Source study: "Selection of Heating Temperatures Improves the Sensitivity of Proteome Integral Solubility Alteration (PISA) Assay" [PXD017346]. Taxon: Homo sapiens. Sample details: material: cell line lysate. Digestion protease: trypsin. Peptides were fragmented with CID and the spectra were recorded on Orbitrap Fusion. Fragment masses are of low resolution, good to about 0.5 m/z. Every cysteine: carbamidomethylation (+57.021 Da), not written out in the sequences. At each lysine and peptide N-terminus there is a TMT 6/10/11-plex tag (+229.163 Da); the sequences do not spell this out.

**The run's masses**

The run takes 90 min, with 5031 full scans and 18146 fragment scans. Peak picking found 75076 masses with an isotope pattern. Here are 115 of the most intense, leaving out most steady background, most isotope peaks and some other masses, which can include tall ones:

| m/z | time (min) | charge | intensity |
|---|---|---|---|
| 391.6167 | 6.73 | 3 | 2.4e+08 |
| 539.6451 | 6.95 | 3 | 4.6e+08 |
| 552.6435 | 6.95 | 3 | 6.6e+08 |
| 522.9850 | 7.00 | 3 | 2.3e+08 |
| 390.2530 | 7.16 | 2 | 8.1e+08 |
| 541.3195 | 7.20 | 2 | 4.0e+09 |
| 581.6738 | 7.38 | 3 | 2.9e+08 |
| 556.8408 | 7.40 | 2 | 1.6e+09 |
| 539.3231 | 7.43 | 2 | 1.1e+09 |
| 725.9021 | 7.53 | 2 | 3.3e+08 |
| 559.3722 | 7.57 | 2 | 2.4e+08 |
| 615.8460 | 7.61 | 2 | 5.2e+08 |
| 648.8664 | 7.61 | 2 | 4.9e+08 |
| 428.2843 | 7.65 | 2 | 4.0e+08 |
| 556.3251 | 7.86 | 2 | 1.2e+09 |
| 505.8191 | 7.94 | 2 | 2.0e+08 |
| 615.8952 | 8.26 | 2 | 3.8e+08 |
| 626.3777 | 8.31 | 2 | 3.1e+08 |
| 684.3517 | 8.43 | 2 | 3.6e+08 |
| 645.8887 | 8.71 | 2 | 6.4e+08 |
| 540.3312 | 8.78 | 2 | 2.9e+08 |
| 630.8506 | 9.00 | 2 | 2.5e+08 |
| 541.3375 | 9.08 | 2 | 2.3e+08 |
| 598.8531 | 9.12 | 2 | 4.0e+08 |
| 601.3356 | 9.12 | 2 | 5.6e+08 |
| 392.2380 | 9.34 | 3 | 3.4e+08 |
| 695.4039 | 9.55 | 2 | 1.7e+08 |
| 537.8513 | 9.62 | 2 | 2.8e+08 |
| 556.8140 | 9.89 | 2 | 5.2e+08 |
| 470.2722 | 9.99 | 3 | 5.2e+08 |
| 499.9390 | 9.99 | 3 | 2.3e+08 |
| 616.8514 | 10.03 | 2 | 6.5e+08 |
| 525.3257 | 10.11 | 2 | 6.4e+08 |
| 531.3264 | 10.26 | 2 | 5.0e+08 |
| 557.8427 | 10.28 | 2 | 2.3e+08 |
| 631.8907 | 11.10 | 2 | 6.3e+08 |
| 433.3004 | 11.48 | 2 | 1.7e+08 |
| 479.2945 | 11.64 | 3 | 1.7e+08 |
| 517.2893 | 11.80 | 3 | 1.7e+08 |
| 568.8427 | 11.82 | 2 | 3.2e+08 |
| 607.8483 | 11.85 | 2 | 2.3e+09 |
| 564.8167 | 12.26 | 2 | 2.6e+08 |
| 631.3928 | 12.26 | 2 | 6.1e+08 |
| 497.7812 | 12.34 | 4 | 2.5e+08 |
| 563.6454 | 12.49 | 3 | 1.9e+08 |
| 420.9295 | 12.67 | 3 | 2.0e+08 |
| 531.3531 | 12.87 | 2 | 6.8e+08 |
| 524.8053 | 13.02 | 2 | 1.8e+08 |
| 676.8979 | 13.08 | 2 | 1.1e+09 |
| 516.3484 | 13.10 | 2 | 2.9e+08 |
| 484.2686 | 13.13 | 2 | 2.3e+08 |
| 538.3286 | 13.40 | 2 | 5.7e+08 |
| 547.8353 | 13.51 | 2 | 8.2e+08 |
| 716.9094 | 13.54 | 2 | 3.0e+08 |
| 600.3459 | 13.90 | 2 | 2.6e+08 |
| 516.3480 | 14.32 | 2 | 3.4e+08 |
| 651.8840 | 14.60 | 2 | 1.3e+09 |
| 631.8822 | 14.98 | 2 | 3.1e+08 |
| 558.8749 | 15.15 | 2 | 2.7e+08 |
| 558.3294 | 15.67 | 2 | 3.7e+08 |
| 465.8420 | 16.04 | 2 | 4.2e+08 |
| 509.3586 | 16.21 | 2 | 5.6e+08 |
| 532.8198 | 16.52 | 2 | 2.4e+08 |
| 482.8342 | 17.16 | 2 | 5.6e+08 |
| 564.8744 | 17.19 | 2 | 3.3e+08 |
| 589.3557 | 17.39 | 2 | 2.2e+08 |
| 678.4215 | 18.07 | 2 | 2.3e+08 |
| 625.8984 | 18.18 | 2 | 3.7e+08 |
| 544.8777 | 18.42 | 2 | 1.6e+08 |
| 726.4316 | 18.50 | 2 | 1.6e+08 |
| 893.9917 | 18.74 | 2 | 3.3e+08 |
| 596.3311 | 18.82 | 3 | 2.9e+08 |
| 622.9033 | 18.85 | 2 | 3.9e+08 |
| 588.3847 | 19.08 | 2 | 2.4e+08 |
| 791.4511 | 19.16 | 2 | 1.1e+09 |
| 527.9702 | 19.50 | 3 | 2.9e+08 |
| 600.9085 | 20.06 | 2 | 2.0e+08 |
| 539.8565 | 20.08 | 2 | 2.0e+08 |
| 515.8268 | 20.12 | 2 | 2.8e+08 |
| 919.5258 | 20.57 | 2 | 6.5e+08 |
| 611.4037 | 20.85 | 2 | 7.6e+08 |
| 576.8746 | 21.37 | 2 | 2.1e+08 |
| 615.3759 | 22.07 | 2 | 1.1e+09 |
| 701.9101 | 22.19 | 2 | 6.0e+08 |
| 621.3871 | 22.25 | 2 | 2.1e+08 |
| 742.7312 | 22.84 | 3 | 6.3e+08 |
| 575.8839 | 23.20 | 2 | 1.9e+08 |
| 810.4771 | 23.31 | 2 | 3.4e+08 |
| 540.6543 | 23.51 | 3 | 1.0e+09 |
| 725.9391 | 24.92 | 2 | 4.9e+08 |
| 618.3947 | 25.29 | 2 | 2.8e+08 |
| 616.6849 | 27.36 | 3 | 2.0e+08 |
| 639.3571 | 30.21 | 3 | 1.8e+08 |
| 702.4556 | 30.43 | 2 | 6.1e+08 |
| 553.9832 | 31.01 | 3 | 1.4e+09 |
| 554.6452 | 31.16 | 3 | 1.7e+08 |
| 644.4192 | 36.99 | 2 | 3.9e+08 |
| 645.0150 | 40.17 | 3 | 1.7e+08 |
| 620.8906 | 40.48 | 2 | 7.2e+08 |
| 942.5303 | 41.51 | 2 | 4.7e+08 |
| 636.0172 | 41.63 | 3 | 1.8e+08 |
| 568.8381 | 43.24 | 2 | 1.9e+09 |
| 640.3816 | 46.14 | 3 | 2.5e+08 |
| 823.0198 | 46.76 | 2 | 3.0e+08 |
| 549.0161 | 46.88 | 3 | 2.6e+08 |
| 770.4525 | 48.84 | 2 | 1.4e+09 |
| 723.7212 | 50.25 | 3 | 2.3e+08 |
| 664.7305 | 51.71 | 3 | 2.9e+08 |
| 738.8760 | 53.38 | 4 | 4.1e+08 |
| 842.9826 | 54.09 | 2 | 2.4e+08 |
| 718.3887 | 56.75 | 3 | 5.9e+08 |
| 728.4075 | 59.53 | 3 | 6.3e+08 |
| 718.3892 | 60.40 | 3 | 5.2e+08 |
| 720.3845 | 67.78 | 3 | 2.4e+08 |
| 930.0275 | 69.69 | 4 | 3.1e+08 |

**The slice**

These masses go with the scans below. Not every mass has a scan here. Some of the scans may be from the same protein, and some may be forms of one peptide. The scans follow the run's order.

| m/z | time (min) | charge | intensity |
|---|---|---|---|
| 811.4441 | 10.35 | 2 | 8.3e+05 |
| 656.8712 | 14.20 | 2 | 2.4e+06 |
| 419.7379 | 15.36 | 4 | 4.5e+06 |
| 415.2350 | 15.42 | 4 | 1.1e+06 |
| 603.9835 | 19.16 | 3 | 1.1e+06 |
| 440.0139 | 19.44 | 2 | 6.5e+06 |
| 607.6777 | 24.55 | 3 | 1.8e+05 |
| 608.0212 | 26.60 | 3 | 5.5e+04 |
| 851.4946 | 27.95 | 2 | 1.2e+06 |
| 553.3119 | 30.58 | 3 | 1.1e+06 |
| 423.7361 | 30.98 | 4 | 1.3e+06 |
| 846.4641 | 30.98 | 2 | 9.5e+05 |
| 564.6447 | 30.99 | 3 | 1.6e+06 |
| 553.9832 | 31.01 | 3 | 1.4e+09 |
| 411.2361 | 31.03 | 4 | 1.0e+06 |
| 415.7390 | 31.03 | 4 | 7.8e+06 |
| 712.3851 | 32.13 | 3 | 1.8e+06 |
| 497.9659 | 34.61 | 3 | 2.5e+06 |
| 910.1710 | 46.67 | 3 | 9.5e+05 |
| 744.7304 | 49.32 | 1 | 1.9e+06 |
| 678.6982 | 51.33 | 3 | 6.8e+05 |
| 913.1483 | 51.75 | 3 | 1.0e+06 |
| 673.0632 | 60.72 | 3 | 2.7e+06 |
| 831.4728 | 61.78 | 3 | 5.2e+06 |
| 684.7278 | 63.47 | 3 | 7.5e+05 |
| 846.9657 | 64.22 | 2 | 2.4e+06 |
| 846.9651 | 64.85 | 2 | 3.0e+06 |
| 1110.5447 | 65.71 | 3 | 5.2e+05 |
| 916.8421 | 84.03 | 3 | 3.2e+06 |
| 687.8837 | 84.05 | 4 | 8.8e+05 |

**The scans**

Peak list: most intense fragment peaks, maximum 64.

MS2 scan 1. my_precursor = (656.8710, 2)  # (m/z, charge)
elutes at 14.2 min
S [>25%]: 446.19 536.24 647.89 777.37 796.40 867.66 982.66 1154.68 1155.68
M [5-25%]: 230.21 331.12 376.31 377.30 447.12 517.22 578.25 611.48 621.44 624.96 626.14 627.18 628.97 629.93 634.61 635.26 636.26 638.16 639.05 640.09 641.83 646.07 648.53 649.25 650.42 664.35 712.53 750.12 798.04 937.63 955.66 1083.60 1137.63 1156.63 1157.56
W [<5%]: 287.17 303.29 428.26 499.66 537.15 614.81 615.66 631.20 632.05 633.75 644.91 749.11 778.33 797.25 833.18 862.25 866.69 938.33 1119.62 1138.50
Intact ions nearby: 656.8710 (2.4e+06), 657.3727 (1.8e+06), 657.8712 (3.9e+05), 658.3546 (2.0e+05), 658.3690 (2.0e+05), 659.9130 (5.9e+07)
Peptide: TDAFICK (confidence 99%)
From: U6 snRNA (guanine-N(2))-methyltransferase THUMPD2 (THUMPD2, Q9BTF0)
Assigned peaks: a_1 = 303.29, b_1 = 331.12, y_1 = 376.31, y_1 13C = 377.30, b_2-H2O = 428.26, b_2 = 446.19, b_2 13C = 447.12, b_3 = 517.22, y_2 = 536.24, y_2 13C = 537.15, parent-H2O++ = 647.89, y_3 = 649.25, y_3 13C = 650.42, b_4 = 664.35, b_5 = 777.37, b_5 13C = 778.33, y_4 = 796.40, y_4 13C = 797.25, y_5 = 867.66, y_6 = 982.66

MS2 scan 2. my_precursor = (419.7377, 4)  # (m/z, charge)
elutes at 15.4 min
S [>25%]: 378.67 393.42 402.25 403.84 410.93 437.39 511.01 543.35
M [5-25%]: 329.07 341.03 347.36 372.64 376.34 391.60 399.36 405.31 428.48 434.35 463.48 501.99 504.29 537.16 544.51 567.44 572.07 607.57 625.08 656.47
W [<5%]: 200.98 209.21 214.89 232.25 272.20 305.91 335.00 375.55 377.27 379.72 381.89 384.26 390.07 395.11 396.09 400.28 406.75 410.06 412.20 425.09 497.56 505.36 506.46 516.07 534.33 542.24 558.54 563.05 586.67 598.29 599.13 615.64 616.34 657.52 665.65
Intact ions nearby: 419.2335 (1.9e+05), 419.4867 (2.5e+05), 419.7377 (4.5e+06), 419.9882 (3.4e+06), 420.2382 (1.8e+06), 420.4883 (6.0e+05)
Peptide: VVDLM(ox)AHMASK (confidence 95%)
From: Glyceraldehyde-3-phosphate dehydrogenase (GAPDH, P04406)
Assigned peaks: b_1 or b_4++ = 329.07, y_7+++ = 341.03, y_1 = 376.34, y_1 13C = 377.27, y_8+++ = 378.67, b_2 or y_6-H2O++ = 428.48, y_6++ = 437.39, y_2 = 463.48, y_7-H2O++ = 501.99, b_7++ = 506.46, y_7++ = 511.01, y_3 = 534.33, b_3 = 543.35, b_3 13C = 544.51, y_8++ = 567.44, b_8++ = 572.07, b_9++ = 607.57, y_9++ = 625.08, b_4 = 656.47, b_4 13C = 657.52

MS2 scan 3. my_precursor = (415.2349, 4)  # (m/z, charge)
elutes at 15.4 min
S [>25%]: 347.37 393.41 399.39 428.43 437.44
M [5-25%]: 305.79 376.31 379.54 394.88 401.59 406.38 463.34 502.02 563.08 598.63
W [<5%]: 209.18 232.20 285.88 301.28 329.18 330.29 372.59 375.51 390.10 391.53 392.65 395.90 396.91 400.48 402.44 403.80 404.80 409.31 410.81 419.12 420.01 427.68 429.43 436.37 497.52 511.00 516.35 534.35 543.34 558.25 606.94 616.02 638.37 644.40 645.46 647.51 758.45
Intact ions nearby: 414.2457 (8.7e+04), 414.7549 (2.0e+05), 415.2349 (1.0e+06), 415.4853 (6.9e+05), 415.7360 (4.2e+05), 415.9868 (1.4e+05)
Peptide: unassigned

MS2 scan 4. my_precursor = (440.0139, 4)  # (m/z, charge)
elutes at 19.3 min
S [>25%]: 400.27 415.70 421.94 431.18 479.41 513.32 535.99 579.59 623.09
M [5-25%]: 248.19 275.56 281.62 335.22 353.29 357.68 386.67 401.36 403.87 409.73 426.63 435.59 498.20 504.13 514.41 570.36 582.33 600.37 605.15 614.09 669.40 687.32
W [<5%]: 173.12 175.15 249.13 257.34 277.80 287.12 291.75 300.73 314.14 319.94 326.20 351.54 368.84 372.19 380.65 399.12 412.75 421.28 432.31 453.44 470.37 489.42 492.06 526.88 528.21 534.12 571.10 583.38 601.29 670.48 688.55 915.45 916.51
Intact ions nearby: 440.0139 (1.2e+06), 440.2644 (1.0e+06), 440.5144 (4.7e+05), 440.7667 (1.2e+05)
Peptide: no peptide assigned

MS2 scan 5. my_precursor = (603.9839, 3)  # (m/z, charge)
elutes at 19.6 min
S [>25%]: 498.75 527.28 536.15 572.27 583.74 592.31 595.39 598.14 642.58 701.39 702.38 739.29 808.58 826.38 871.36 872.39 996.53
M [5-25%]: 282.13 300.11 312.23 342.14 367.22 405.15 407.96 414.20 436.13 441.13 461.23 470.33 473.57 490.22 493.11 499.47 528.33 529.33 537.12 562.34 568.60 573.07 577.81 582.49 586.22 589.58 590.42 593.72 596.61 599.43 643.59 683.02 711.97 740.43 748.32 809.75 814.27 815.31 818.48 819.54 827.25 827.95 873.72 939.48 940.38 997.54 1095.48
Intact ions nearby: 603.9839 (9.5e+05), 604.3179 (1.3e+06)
Peptide: TPVPDSLGLEMEHR (confidence 99%)
From: Protein prenyltransferase alpha subunit repeat-containing protein 1 (PTAR1, Q7Z6K3)
Assigned peaks: y_2 = 312.23, y_7++ = 436.13, y_3 = 441.13, b_7-H2O++ = 461.23, b_7++ = 470.33, b_8++ = 498.75, b_3 = 527.28, b_3 13C = 528.33, y_9++ = 536.15, y_4 = 572.27, y_10++ = 593.72, parent-H2O+++ = 598.14, y_11++ = 642.58, y_5 = 701.39, b_5 = 739.29, y_6 = 814.27, b_13++ = 818.48, b_6 = 826.38, b_6 13C = 827.25, y_7 = 871.36, y_7 13C = 872.39, b_7 = 939.48, b_7 13C = 940.38, b_8 = 996.53, b_8 13C = 997.54

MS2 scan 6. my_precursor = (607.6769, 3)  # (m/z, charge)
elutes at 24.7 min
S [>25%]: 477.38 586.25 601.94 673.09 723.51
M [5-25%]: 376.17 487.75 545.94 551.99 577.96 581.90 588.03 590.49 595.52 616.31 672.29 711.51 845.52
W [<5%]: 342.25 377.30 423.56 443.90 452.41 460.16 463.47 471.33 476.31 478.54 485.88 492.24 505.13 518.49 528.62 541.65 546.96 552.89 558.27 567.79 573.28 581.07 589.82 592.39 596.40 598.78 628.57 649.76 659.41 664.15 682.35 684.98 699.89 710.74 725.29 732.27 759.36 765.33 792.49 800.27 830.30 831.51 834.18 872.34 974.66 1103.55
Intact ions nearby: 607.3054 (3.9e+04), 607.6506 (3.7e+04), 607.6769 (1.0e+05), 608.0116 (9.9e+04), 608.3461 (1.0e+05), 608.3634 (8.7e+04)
Peptide: LQNM(ox)LEEQLTK (confidence 99%)
From: GRIP1-associated protein 1 (GRIPAP1, Q4V328)
Assigned peaks: y_1 = 376.17, y_1 13C = 377.30, b_2 = 471.33, y_2 = 477.38, y_2 13C = 478.54, b_7++ = 551.99, y_3 = 590.49, parent-H2O+++ = 601.94, b_9++ = 673.09, b_10++ = 723.51, b_5 = 845.52, b_6 = 974.66, b_7 = 1103.55

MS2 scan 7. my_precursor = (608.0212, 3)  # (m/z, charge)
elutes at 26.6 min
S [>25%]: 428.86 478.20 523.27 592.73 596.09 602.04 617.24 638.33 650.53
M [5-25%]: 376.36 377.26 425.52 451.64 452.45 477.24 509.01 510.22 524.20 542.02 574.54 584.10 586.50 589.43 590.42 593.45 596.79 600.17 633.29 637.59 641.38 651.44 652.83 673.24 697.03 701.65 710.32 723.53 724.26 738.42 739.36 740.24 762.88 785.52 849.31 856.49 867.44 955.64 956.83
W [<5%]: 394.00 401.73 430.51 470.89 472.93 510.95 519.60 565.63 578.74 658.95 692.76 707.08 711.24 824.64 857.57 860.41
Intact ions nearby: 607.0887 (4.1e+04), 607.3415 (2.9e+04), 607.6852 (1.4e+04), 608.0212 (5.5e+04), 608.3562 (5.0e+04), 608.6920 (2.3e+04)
Peptide: LSQNIAVQTDFK (confidence 99%)
From: RING finger protein 214 (RNF214, Q8ND24)
Assigned peaks: y_1 = 376.36, y_1 13C = 377.26, b_6++ = 428.86, b_7++ = 478.20, y_2 = 523.27, y_2 13C = 524.20, b_9++ = 592.73, parent-H2O+++ = 602.04, y_9++ = 633.29, y_3 = 638.33, b_10-H2O++ = 641.38, b_10++ = 650.53, y_10++ = 697.03, y_4 = 739.36, y_4 13C = 740.24, b_5 = 785.52, b_6 = 856.49, b_6 13C = 857.57, y_5 = 867.44, b_7 = 955.64, b_7 13C = 956.83

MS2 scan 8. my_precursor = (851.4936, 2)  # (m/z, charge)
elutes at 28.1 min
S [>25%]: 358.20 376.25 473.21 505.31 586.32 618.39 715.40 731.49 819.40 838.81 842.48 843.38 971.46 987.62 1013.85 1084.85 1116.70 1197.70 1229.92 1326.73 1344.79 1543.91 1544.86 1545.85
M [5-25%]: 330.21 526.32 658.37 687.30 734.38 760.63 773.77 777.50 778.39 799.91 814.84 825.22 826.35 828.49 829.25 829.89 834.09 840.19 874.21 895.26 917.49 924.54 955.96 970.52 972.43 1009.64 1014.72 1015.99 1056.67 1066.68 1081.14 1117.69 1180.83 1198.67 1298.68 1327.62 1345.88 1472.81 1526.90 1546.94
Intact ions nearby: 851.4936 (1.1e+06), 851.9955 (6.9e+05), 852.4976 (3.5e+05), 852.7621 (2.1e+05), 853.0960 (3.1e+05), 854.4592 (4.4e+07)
Peptide: QDLEQQLLEK (confidence 99%)
From: Golgin subfamily A member 1 (GOLGA1, Q92805)
Assigned peaks: a_1 = 330.21, b_1 = 358.20, y_1 = 376.25, b_2 = 473.21, y_2 = 505.31, b_3 = 586.32, y_3 = 618.39, a_4 = 687.30, b_4 = 715.40, y_4 = 731.49, b_5-NH3 = 826.35, parent-H2O++ = 842.48, b_6 = 971.46, b_6 13C = 972.43, y_6 = 987.62, y_7 = 1116.70, y_7 13C = 1117.69, b_8 = 1197.70, b_8 13C = 1198.67, y_8 = 1229.92, a_9 = 1298.68, b_9 = 1326.73, b_9 13C = 1327.62, y_9 = 1344.79, y_9 13C = 1345.88

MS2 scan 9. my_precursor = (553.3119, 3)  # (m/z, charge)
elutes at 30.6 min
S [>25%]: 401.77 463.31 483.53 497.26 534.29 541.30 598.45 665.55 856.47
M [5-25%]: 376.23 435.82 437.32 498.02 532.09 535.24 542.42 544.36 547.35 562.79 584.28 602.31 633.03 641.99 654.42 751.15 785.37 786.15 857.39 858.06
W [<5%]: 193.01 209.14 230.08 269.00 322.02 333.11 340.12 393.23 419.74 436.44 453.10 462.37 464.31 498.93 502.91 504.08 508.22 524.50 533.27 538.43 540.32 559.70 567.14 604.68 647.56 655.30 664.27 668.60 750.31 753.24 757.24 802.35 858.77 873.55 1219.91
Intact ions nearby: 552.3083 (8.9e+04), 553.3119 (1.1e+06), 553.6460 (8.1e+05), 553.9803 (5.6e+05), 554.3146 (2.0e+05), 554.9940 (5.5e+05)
Relative to scan 2, the neutral mass is about 18.01 Da lighter. The peaks in common include scan 2's y_1, y_2, y_3 and y_6++. Moved by the same mass, divided by the ion's charge: scan 2's b_8++ to 562.79, b_9++ to 598.45.
Peptide: VVD(-h2o)LM(ox)AHMASK (confidence 85%); something unlisted (confidence 15%)
From: Glyceraldehyde-3-phosphate dehydrogenase (GAPDH, P04406)
Assigned peaks: y_1 = 376.23, y_5++ = 401.77, b_6-H2O++ = 419.74, y_6++ = 437.32, y_2 = 463.31, y_2 13C = 464.31, a_3 or b_7++ = 497.26, y_3 = 534.29, y_3 13C = 535.24, parent-H2O+++ = 547.35, b_8++ = 562.79, b_9++ = 598.45, b_10++ = 641.99, y_10++ = 665.55, b_5 or y_5-NH3 = 785.37, y_5 = 802.35, b_6 = 856.47, b_6 13C = 857.39, y_6 = 873.55

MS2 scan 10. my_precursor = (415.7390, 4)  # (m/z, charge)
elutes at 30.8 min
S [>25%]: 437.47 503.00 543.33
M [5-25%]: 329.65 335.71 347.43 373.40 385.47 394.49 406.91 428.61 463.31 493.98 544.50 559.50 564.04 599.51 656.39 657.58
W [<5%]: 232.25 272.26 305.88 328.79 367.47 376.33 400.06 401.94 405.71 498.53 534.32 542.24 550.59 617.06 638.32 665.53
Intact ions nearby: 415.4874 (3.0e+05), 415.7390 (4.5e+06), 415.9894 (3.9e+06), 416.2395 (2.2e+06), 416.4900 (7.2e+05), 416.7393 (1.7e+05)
Compared with scan 2, this peptide measures about 15.99 Da lighter. The peaks in common include that scan's b_3, b_4, y_1, y_2 and y_6++. Shifted by that mass, divided by the ion's charge: that scan's b_7++ to 498.53, b_8++ to 564.04, b_9++ to 599.51, y_7++ to 503.00, y_7+++ to 335.71.
Peptide: VVDLMAHMASK (confidence 99%)
From: Glyceraldehyde-3-phosphate dehydrogenase (GAPDH, P04406)
Assigned peaks: y_7+++ = 335.71, y_8+++ = 373.40, y_1 = 376.33, b_5++ = 394.49, y_5++ = 401.94, y_6++ = 437.47, y_2 = 463.31, y_7-H2O++ = 493.98, b_7++ = 498.53, y_7++ = 503.00, b_3 = 543.33, b_3 13C = 544.50, y_8++ = 559.50, b_8++ = 564.04, b_9++ = 599.51, y_9++ = 617.06, b_4 = 656.39, b_4 13C = 657.58

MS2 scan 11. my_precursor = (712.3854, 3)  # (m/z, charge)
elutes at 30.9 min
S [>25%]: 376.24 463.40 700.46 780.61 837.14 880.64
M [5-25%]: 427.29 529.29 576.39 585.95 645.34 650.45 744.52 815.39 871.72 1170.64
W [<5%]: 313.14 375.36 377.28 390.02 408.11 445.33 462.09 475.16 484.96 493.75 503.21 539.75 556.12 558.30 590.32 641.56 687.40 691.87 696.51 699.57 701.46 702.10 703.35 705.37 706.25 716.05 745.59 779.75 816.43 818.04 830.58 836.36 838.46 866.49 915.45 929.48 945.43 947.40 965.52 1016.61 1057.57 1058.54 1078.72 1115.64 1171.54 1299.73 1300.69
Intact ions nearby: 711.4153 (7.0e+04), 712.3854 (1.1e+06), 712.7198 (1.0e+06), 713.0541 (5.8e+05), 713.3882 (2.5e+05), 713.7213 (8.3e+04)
Peptide: NDSVVAGGGAIEMELSK (confidence 99%)
From: T-complex protein 1 subunit eta (CCT7, Q99832)
Assigned peaks: y_1 = 376.24, y_1 13C = 377.28, y_2 = 463.40, b_9++ = 493.75, b_10++ or b_3-NH3 = 529.29, y_3 = 576.39, b_11++ = 585.95, b_4 = 645.34, b_12++ = 650.45, y_4 = 705.37, y_4 13C = 706.25, b_13++ = 716.05, b_5 = 744.52, b_5 13C = 745.59, b_14++ = 780.61, b_6 = 815.39, b_6 13C = 816.43, y_5 = 836.36, b_15++ = 837.14, b_16-H2O++ = 871.72, b_16++ = 880.64, b_8 = 929.48, y_6 = 965.52, b_10 = 1057.57, b_10 13C = 1058.54, b_11 = 1170.64, b_11 13C = 1171.54, b_12 = 1299.73, b_12 13C = 1300.69

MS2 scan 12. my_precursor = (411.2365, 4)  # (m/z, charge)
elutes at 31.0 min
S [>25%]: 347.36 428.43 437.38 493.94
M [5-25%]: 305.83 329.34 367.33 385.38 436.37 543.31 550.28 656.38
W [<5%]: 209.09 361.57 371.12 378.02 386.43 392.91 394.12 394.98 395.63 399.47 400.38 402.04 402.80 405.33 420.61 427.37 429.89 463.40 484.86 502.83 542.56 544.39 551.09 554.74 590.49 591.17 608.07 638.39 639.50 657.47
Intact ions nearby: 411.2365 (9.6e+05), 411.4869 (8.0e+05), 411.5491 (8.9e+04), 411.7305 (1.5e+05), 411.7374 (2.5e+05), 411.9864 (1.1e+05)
Peptide: none found

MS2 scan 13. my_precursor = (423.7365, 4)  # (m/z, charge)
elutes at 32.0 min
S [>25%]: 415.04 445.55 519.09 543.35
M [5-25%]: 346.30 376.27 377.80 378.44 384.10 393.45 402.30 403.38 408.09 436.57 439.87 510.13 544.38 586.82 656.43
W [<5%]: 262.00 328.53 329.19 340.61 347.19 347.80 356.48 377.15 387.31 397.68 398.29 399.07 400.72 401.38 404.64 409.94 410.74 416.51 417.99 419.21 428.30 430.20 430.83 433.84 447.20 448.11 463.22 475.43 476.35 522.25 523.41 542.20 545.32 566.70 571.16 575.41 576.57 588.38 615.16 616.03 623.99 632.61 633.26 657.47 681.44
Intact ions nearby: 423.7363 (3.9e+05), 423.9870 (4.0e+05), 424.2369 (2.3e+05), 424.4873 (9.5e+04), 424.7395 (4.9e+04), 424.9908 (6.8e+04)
Compared with scan 2, this peptide measures about 16.00 Da heavier. Recurring here: that scan's b_3, b_4, y_1 and y_2. Shifted by that mass, divided by the ion's charge: scan 2's y_6++ to 445.55, y_7++ to 519.09, y_8++ to 575.41, y_8+++ to 384.10.
Peptide: VVDLM(ox)AHM(ox)ASK (confidence 99%)
From: Glyceraldehyde-3-phosphate dehydrogenase (GAPDH, P04406)
Assigned peaks: b_1 = 329.19, y_1 = 376.27, y_1 13C = 377.15, y_8+++ = 384.10, b_5-H2O++ = 393.45, b_5++ = 402.30, y_5++ = 409.94, b_2 = 428.30, y_6++ = 445.55, y_2 = 463.22, y_7++ = 519.09, b_3 = 543.35, b_3 13C = 544.38, y_8++ = 575.41, b_4 = 656.43, b_4 13C = 657.47, y_4 = 681.44

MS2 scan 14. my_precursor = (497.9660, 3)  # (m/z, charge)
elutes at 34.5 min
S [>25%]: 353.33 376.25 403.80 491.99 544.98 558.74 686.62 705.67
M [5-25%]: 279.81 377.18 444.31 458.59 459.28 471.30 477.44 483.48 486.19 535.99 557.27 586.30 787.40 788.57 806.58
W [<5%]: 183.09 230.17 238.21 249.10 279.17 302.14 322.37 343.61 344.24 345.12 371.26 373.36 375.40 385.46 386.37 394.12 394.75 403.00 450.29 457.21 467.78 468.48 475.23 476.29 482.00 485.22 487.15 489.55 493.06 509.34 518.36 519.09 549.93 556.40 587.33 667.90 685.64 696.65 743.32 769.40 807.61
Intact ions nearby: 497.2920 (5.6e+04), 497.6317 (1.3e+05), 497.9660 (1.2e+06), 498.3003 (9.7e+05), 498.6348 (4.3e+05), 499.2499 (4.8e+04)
Peptide: DVLETFT(-h2o)VK (confidence 90%)
From: CD9 antigen (CD9, P21926)
Assigned peaks: y_3++ = 279.81, y_4++ = 353.33, y_1 = 376.25, y_1 13C = 377.18, y_5++ = 403.80, b_2 = 444.31, parent-H2O+++ = 491.99, b_3 = 557.27, b_8++ = 558.74, b_4 = 686.62, y_4 = 705.67, b_5 = 787.40, y_5 = 806.58, y_5 13C = 807.61

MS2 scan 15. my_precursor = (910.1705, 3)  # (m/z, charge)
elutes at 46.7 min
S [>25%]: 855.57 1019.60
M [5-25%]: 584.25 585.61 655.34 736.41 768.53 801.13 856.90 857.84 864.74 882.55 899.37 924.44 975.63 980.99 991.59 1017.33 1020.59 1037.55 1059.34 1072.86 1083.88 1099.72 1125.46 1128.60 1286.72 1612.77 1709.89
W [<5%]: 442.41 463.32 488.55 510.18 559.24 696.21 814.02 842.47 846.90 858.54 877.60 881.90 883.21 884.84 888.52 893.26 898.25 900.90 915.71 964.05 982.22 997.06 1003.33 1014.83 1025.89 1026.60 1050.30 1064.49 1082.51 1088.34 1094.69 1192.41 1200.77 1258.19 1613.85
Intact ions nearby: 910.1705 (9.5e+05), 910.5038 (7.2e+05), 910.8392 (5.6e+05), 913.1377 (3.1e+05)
Peptide: VLVNLNHPPEEENVFLAPQLAR (confidence 99%)
From: Helicase ARIP4 (RAD54L2, Q9Y4B4)
Assigned peaks: b_2 = 442.41, y_5 = 584.25, y_6 = 655.34, b_11++ = 736.41, b_5 or y_7 = 768.53, y_15++ = 855.57, b_13++ = 857.84, b_6 = 882.55, y_17++ or b_15++ = 980.99, a_7 = 991.59, b_7 = 1019.60, b_7 13C = 1020.59, y_19++ = 1094.69, y_10 = 1128.60, y_21++ = 1200.77, y_14 = 1612.77, y_14 13C = 1613.85, y_15 = 1709.89

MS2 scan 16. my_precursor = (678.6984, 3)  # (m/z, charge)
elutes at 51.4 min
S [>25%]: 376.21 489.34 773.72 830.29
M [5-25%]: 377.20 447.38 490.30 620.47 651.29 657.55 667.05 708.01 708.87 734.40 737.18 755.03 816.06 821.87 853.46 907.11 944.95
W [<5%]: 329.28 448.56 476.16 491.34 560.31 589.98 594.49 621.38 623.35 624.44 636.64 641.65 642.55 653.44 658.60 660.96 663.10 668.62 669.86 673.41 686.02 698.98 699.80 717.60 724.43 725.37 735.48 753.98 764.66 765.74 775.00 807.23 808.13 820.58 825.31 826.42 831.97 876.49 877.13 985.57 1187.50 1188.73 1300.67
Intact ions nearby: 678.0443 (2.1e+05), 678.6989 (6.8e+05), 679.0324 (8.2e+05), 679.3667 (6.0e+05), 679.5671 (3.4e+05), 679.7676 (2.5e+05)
Peptide: VFFTTCSDLNMLK (confidence 99%)
From: U6 snRNA (guanine-N(2))-methyltransferase THUMPD2 (THUMPD2, Q9BTF0)
Assigned peaks: b_1 = 329.28, y_1 = 376.21, y_1 13C = 377.20, b_2 = 476.16, y_2 = 489.34, y_2 13C = 490.30, y_3 = 620.47, y_3 13C = 621.38, b_3 = 623.35, b_3 13C = 624.44, b_9++ = 651.29, b_10++ = 708.01, b_4 = 724.43, b_4 13C = 725.37, y_4 = 734.40, y_4 13C = 735.48, b_11++ = 773.72, b_5 = 825.31, b_12++ = 830.29, y_12++ = 853.46, b_6 = 985.57, b_8 = 1187.50, b_9 = 1300.67

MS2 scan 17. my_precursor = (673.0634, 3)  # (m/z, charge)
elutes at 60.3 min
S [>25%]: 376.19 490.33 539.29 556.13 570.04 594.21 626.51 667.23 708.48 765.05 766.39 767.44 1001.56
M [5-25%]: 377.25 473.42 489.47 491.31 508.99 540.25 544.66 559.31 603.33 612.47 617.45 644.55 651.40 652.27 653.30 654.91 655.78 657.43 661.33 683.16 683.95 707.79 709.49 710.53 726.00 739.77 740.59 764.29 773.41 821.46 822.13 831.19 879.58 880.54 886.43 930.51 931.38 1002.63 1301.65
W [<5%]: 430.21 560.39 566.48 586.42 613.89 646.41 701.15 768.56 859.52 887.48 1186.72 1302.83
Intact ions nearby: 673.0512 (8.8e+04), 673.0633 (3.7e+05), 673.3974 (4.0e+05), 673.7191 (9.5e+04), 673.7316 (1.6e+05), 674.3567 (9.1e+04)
Peptide: SLETLLDHLGGLYK (confidence 99%)
From: Mediator of RNA polymerase II transcription subunit 23 (MED23, Q9ULK4)
Assigned peaks: y_1 = 376.19, y_1 13C = 377.25, b_2 = 430.21, y_7++ = 508.99, y_2 = 539.29, y_2 13C = 540.25, b_3 = 559.31, y_8++ = 566.48, b_8++ = 570.04, y_9-H2O++ = 613.89, b_9-H2O++ = 617.45, b_9++ = 626.51, y_3 = 652.27, y_3 13C = 653.30, b_10++ = 654.91, parent-H2O+++ = 667.23, b_12++ = 739.77, y_5 = 766.39, y_5 13C = 767.44, b_5 = 773.41, b_13++ = 821.46, y_6 = 879.58, y_6 13C = 880.54, b_6 = 886.43, b_6 13C = 887.48, b_7 = 1001.56, b_7 13C = 1002.63

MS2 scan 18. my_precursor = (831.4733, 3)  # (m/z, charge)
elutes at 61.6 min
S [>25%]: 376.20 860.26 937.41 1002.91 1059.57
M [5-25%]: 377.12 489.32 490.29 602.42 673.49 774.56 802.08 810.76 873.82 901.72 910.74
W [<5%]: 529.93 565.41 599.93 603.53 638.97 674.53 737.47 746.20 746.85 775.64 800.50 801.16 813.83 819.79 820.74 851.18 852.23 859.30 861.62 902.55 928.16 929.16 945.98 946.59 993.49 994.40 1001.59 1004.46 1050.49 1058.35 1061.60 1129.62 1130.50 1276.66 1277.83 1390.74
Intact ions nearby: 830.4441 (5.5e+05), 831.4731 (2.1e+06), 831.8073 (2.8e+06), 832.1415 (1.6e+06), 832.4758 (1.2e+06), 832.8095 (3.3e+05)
Peptide: IENLTEEAFNTQVTALIK (confidence 99%)
From: Nardilysin (NRDC, O43847)
Assigned peaks: y_1 = 376.20, y_1 13C = 377.12, y_2 = 489.32, y_2 13C = 490.29, y_3 = 602.42, y_3 13C = 603.53, y_4 = 673.49, y_4 13C = 674.53, b_11-H2O++ = 737.47, b_11++ = 746.85, y_5 = 774.56, y_5 13C = 775.64, b_5 = 800.50, b_13-H2O++ = 851.18, b_13++ = 860.26, b_14++ = 910.74, b_15++ = 945.98, b_16++ = 1002.91, b_17++ = 1059.57, b_8 = 1129.62, b_8 13C = 1130.50, b_9 = 1276.66, b_9 13C = 1277.83, b_10 = 1390.74

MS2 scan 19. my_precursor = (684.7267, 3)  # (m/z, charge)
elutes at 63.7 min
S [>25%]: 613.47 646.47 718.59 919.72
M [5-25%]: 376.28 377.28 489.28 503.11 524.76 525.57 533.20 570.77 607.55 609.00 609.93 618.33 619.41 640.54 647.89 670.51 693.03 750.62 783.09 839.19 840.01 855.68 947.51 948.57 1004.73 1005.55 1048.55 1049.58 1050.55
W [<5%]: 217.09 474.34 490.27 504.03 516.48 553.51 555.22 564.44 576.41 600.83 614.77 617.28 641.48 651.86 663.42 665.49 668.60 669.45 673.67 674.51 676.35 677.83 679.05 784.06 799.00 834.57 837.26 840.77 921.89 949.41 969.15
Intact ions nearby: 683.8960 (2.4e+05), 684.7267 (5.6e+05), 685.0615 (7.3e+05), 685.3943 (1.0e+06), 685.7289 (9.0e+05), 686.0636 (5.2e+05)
Peptide: CLSMIITPAFAELK (confidence 85%); something unlisted (confidence 15%)
From: Serine/threonine-protein kinase 26 (STK26, Q9P289)
Assigned peaks: y_1 = 376.28, y_2 = 489.28, y_7++ or b_2 = 503.11, y_8++ = 553.51, y_3 = 618.33, b_5 = 834.57, b_13++ = 839.19, b_6 = 947.51, y_7 = 1004.73, b_7 = 1048.55

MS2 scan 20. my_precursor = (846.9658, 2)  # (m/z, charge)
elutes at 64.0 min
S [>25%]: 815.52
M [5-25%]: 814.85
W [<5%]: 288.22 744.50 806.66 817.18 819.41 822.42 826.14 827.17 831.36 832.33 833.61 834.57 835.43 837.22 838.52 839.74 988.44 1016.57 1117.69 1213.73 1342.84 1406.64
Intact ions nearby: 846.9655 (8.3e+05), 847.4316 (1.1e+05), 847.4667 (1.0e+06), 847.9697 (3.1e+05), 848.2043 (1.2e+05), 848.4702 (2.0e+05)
Peptide: SIM(ox)ELMNVLELR (confidence 55%); something unlisted (confidence 45%)
From: Structural maintenance of chromosomes protein 3 (SMC3, Q9UQE7), if the peptide is right
Assigned peaks: y_2 = 288.22

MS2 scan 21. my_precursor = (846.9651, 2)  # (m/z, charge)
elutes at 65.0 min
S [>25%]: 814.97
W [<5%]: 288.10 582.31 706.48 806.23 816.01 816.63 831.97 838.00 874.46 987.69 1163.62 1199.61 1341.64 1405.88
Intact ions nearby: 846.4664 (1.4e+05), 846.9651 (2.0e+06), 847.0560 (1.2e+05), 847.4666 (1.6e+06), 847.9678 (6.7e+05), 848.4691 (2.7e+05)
Peptide: SIM(ox)ELMNVLELR (confidence 90%)
From: Structural maintenance of chromosomes protein 3 (SMC3, Q9UQE7)
Assigned peaks: b_4 = 706.48, parent-H2O++ = 838.00, b_8 = 1163.62, b_10 = 1405.88

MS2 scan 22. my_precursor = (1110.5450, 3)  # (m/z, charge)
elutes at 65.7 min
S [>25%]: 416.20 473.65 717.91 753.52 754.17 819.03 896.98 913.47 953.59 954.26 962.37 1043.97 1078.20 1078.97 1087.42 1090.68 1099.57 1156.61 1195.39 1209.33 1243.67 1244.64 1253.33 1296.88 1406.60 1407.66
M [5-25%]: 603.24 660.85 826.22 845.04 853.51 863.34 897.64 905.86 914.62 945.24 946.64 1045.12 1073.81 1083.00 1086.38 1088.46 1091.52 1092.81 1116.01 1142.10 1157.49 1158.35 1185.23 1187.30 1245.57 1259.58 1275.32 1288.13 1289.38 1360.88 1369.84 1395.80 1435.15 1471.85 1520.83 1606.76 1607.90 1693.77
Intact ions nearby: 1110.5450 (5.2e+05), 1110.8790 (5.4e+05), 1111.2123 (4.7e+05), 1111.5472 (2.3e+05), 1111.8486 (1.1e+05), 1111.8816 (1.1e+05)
Peptide: KEDDFLNNAMSSLYSGWSSFTTGASR (confidence 99%)
From: ADP-ribosylation factor GTPase-activating protein 1 (ARFGAP1, Q8N6T3)
Assigned peaks: b_3++ = 416.20, b_7++ = 660.85, b_8++ = 717.91, b_9++ = 753.52, b_10++ = 819.03, y_9 = 913.47, y_9 13C = 914.62, b_4 = 946.64, b_13-H2O++ = 953.59, b_13++ = 962.37, b_14++ = 1043.97, b_15++ = 1087.42, y_10 = 1099.57, b_16++ = 1116.01, y_11 = 1156.61, y_11 13C = 1157.49, b_17++ = 1209.33, y_12 = 1243.67, y_12 13C = 1244.64, b_20-H2O++ = 1360.88, b_20++ = 1369.84, y_13 = 1406.60, y_13 13C = 1407.66, y_15 = 1606.76, y_15 13C = 1607.90, y_16 = 1693.77

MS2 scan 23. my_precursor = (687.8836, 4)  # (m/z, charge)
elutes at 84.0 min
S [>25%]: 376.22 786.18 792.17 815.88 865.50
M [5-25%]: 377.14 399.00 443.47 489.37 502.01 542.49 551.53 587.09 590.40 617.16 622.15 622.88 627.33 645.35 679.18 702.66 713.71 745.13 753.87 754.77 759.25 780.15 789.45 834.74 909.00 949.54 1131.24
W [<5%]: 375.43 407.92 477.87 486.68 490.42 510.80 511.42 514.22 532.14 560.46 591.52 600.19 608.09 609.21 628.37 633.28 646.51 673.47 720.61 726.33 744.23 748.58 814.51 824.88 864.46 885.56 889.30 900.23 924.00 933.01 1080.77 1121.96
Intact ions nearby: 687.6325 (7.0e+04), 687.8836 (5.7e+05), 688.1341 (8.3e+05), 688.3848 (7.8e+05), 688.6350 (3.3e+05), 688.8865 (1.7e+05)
Peptide: IN(deam)ALTAASEAACLIVSVDETIK (confidence 90%)
From: T-complex protein 1 subunit eta (CCT7, Q99832)
Assigned peaks: y_1 = 376.22, y_1 13C = 377.14, b_7++ = 443.47, y_2 = 489.37, y_2 13C = 490.42, b_10++ = 587.09, y_3 = 590.40, y_3 13C = 591.52, y_11++ = 753.87, b_13++ = 759.25, y_12-H2O++ = 780.15, b_6 = 814.51, b_14++ = 815.88, b_7 = 885.56

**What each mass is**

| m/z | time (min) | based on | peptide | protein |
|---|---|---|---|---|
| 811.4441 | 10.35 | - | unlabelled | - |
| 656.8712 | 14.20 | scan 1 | TDAFICK | THUMPD2 |
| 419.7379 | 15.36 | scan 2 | VVDLM(ox)AHMASK | GAPDH |
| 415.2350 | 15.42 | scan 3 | unlabelled | - |
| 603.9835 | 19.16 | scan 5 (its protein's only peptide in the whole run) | TPVPDSLGLEMEHR | PTAR1 (rests on one peptide) |
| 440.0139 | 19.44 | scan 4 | unlabelled | - |
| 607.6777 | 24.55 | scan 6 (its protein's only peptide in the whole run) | LQNM(ox)LEEQLTK | GRIPAP1 (rests on one peptide) |
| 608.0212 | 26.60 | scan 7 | LSQNIAVQTDFK | RNF214 |
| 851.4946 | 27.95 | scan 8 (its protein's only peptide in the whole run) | QDLEQQLLEK | GOLGA1 (rests on one peptide) |
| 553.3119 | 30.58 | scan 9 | VVD(-h2o)LM(ox)AHMASK | GAPDH |
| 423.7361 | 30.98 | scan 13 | VVDLM(ox)AHM(ox)ASK | GAPDH |
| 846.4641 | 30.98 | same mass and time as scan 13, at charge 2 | VVDLM(ox)AHM(ox)ASK | GAPDH |
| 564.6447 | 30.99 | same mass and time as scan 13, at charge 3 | VVDLM(ox)AHM(ox)ASK | GAPDH |
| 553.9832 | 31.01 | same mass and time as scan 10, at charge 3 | VVDLMAHMASK | GAPDH |
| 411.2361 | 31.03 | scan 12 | unlabelled | - |
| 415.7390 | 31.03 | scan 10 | VVDLMAHMASK | GAPDH |
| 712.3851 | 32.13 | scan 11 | NDSVVAGGGAIEMELSK | CCT7 |
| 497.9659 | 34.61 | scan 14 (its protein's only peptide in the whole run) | DVLETFT(-h2o)VK | CD9 (rests on one peptide) |
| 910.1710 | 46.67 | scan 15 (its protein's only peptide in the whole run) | VLVNLNHPPEEENVFLAPQLAR | RAD54L2 (rests on one peptide) |
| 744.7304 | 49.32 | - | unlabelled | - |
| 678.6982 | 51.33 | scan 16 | VFFTTCSDLNMLK | THUMPD2 |
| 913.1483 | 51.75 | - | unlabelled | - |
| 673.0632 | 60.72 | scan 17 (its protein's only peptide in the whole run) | SLETLLDHLGGLYK | MED23 (rests on one peptide) |
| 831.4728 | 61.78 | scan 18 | IENLTEEAFNTQVTALIK | NRDC |
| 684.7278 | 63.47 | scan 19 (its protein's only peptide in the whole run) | CLSMIITPAFAELK | STK26 (rests on one peptide) |
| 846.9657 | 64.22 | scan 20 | SIM(ox)ELMNVLELR (uncertain) | SMC3, if the peptide is right |
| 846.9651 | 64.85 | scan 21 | SIM(ox)ELMNVLELR | SMC3 |
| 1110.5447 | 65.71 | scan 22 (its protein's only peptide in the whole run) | KEDDFLNNAMSSLYSGWSSFTTGASR | ARFGAP1 (rests on one peptide) |
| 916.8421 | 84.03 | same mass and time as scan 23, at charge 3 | IN(deam)ALTAASEAACLIVSVDETIK | CCT7 |
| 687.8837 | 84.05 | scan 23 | IN(deam)ALTAASEAACLIVSVDETIK | CCT7 |

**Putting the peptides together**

- Scans 1 and 16: 2 peptides of U6 snRNA (guanine-N(2))-methyltransferase THUMPD2 (THUMPD2, Q9BTF0). These scans cover residues 50-62 and 488-494 of its 503 residues.
- Scans 11 and 23: 2 peptides of T-complex protein 1 subunit eta (CCT7, Q99832). These scans cover residues 402-418 and 500-521 of its 543 residues.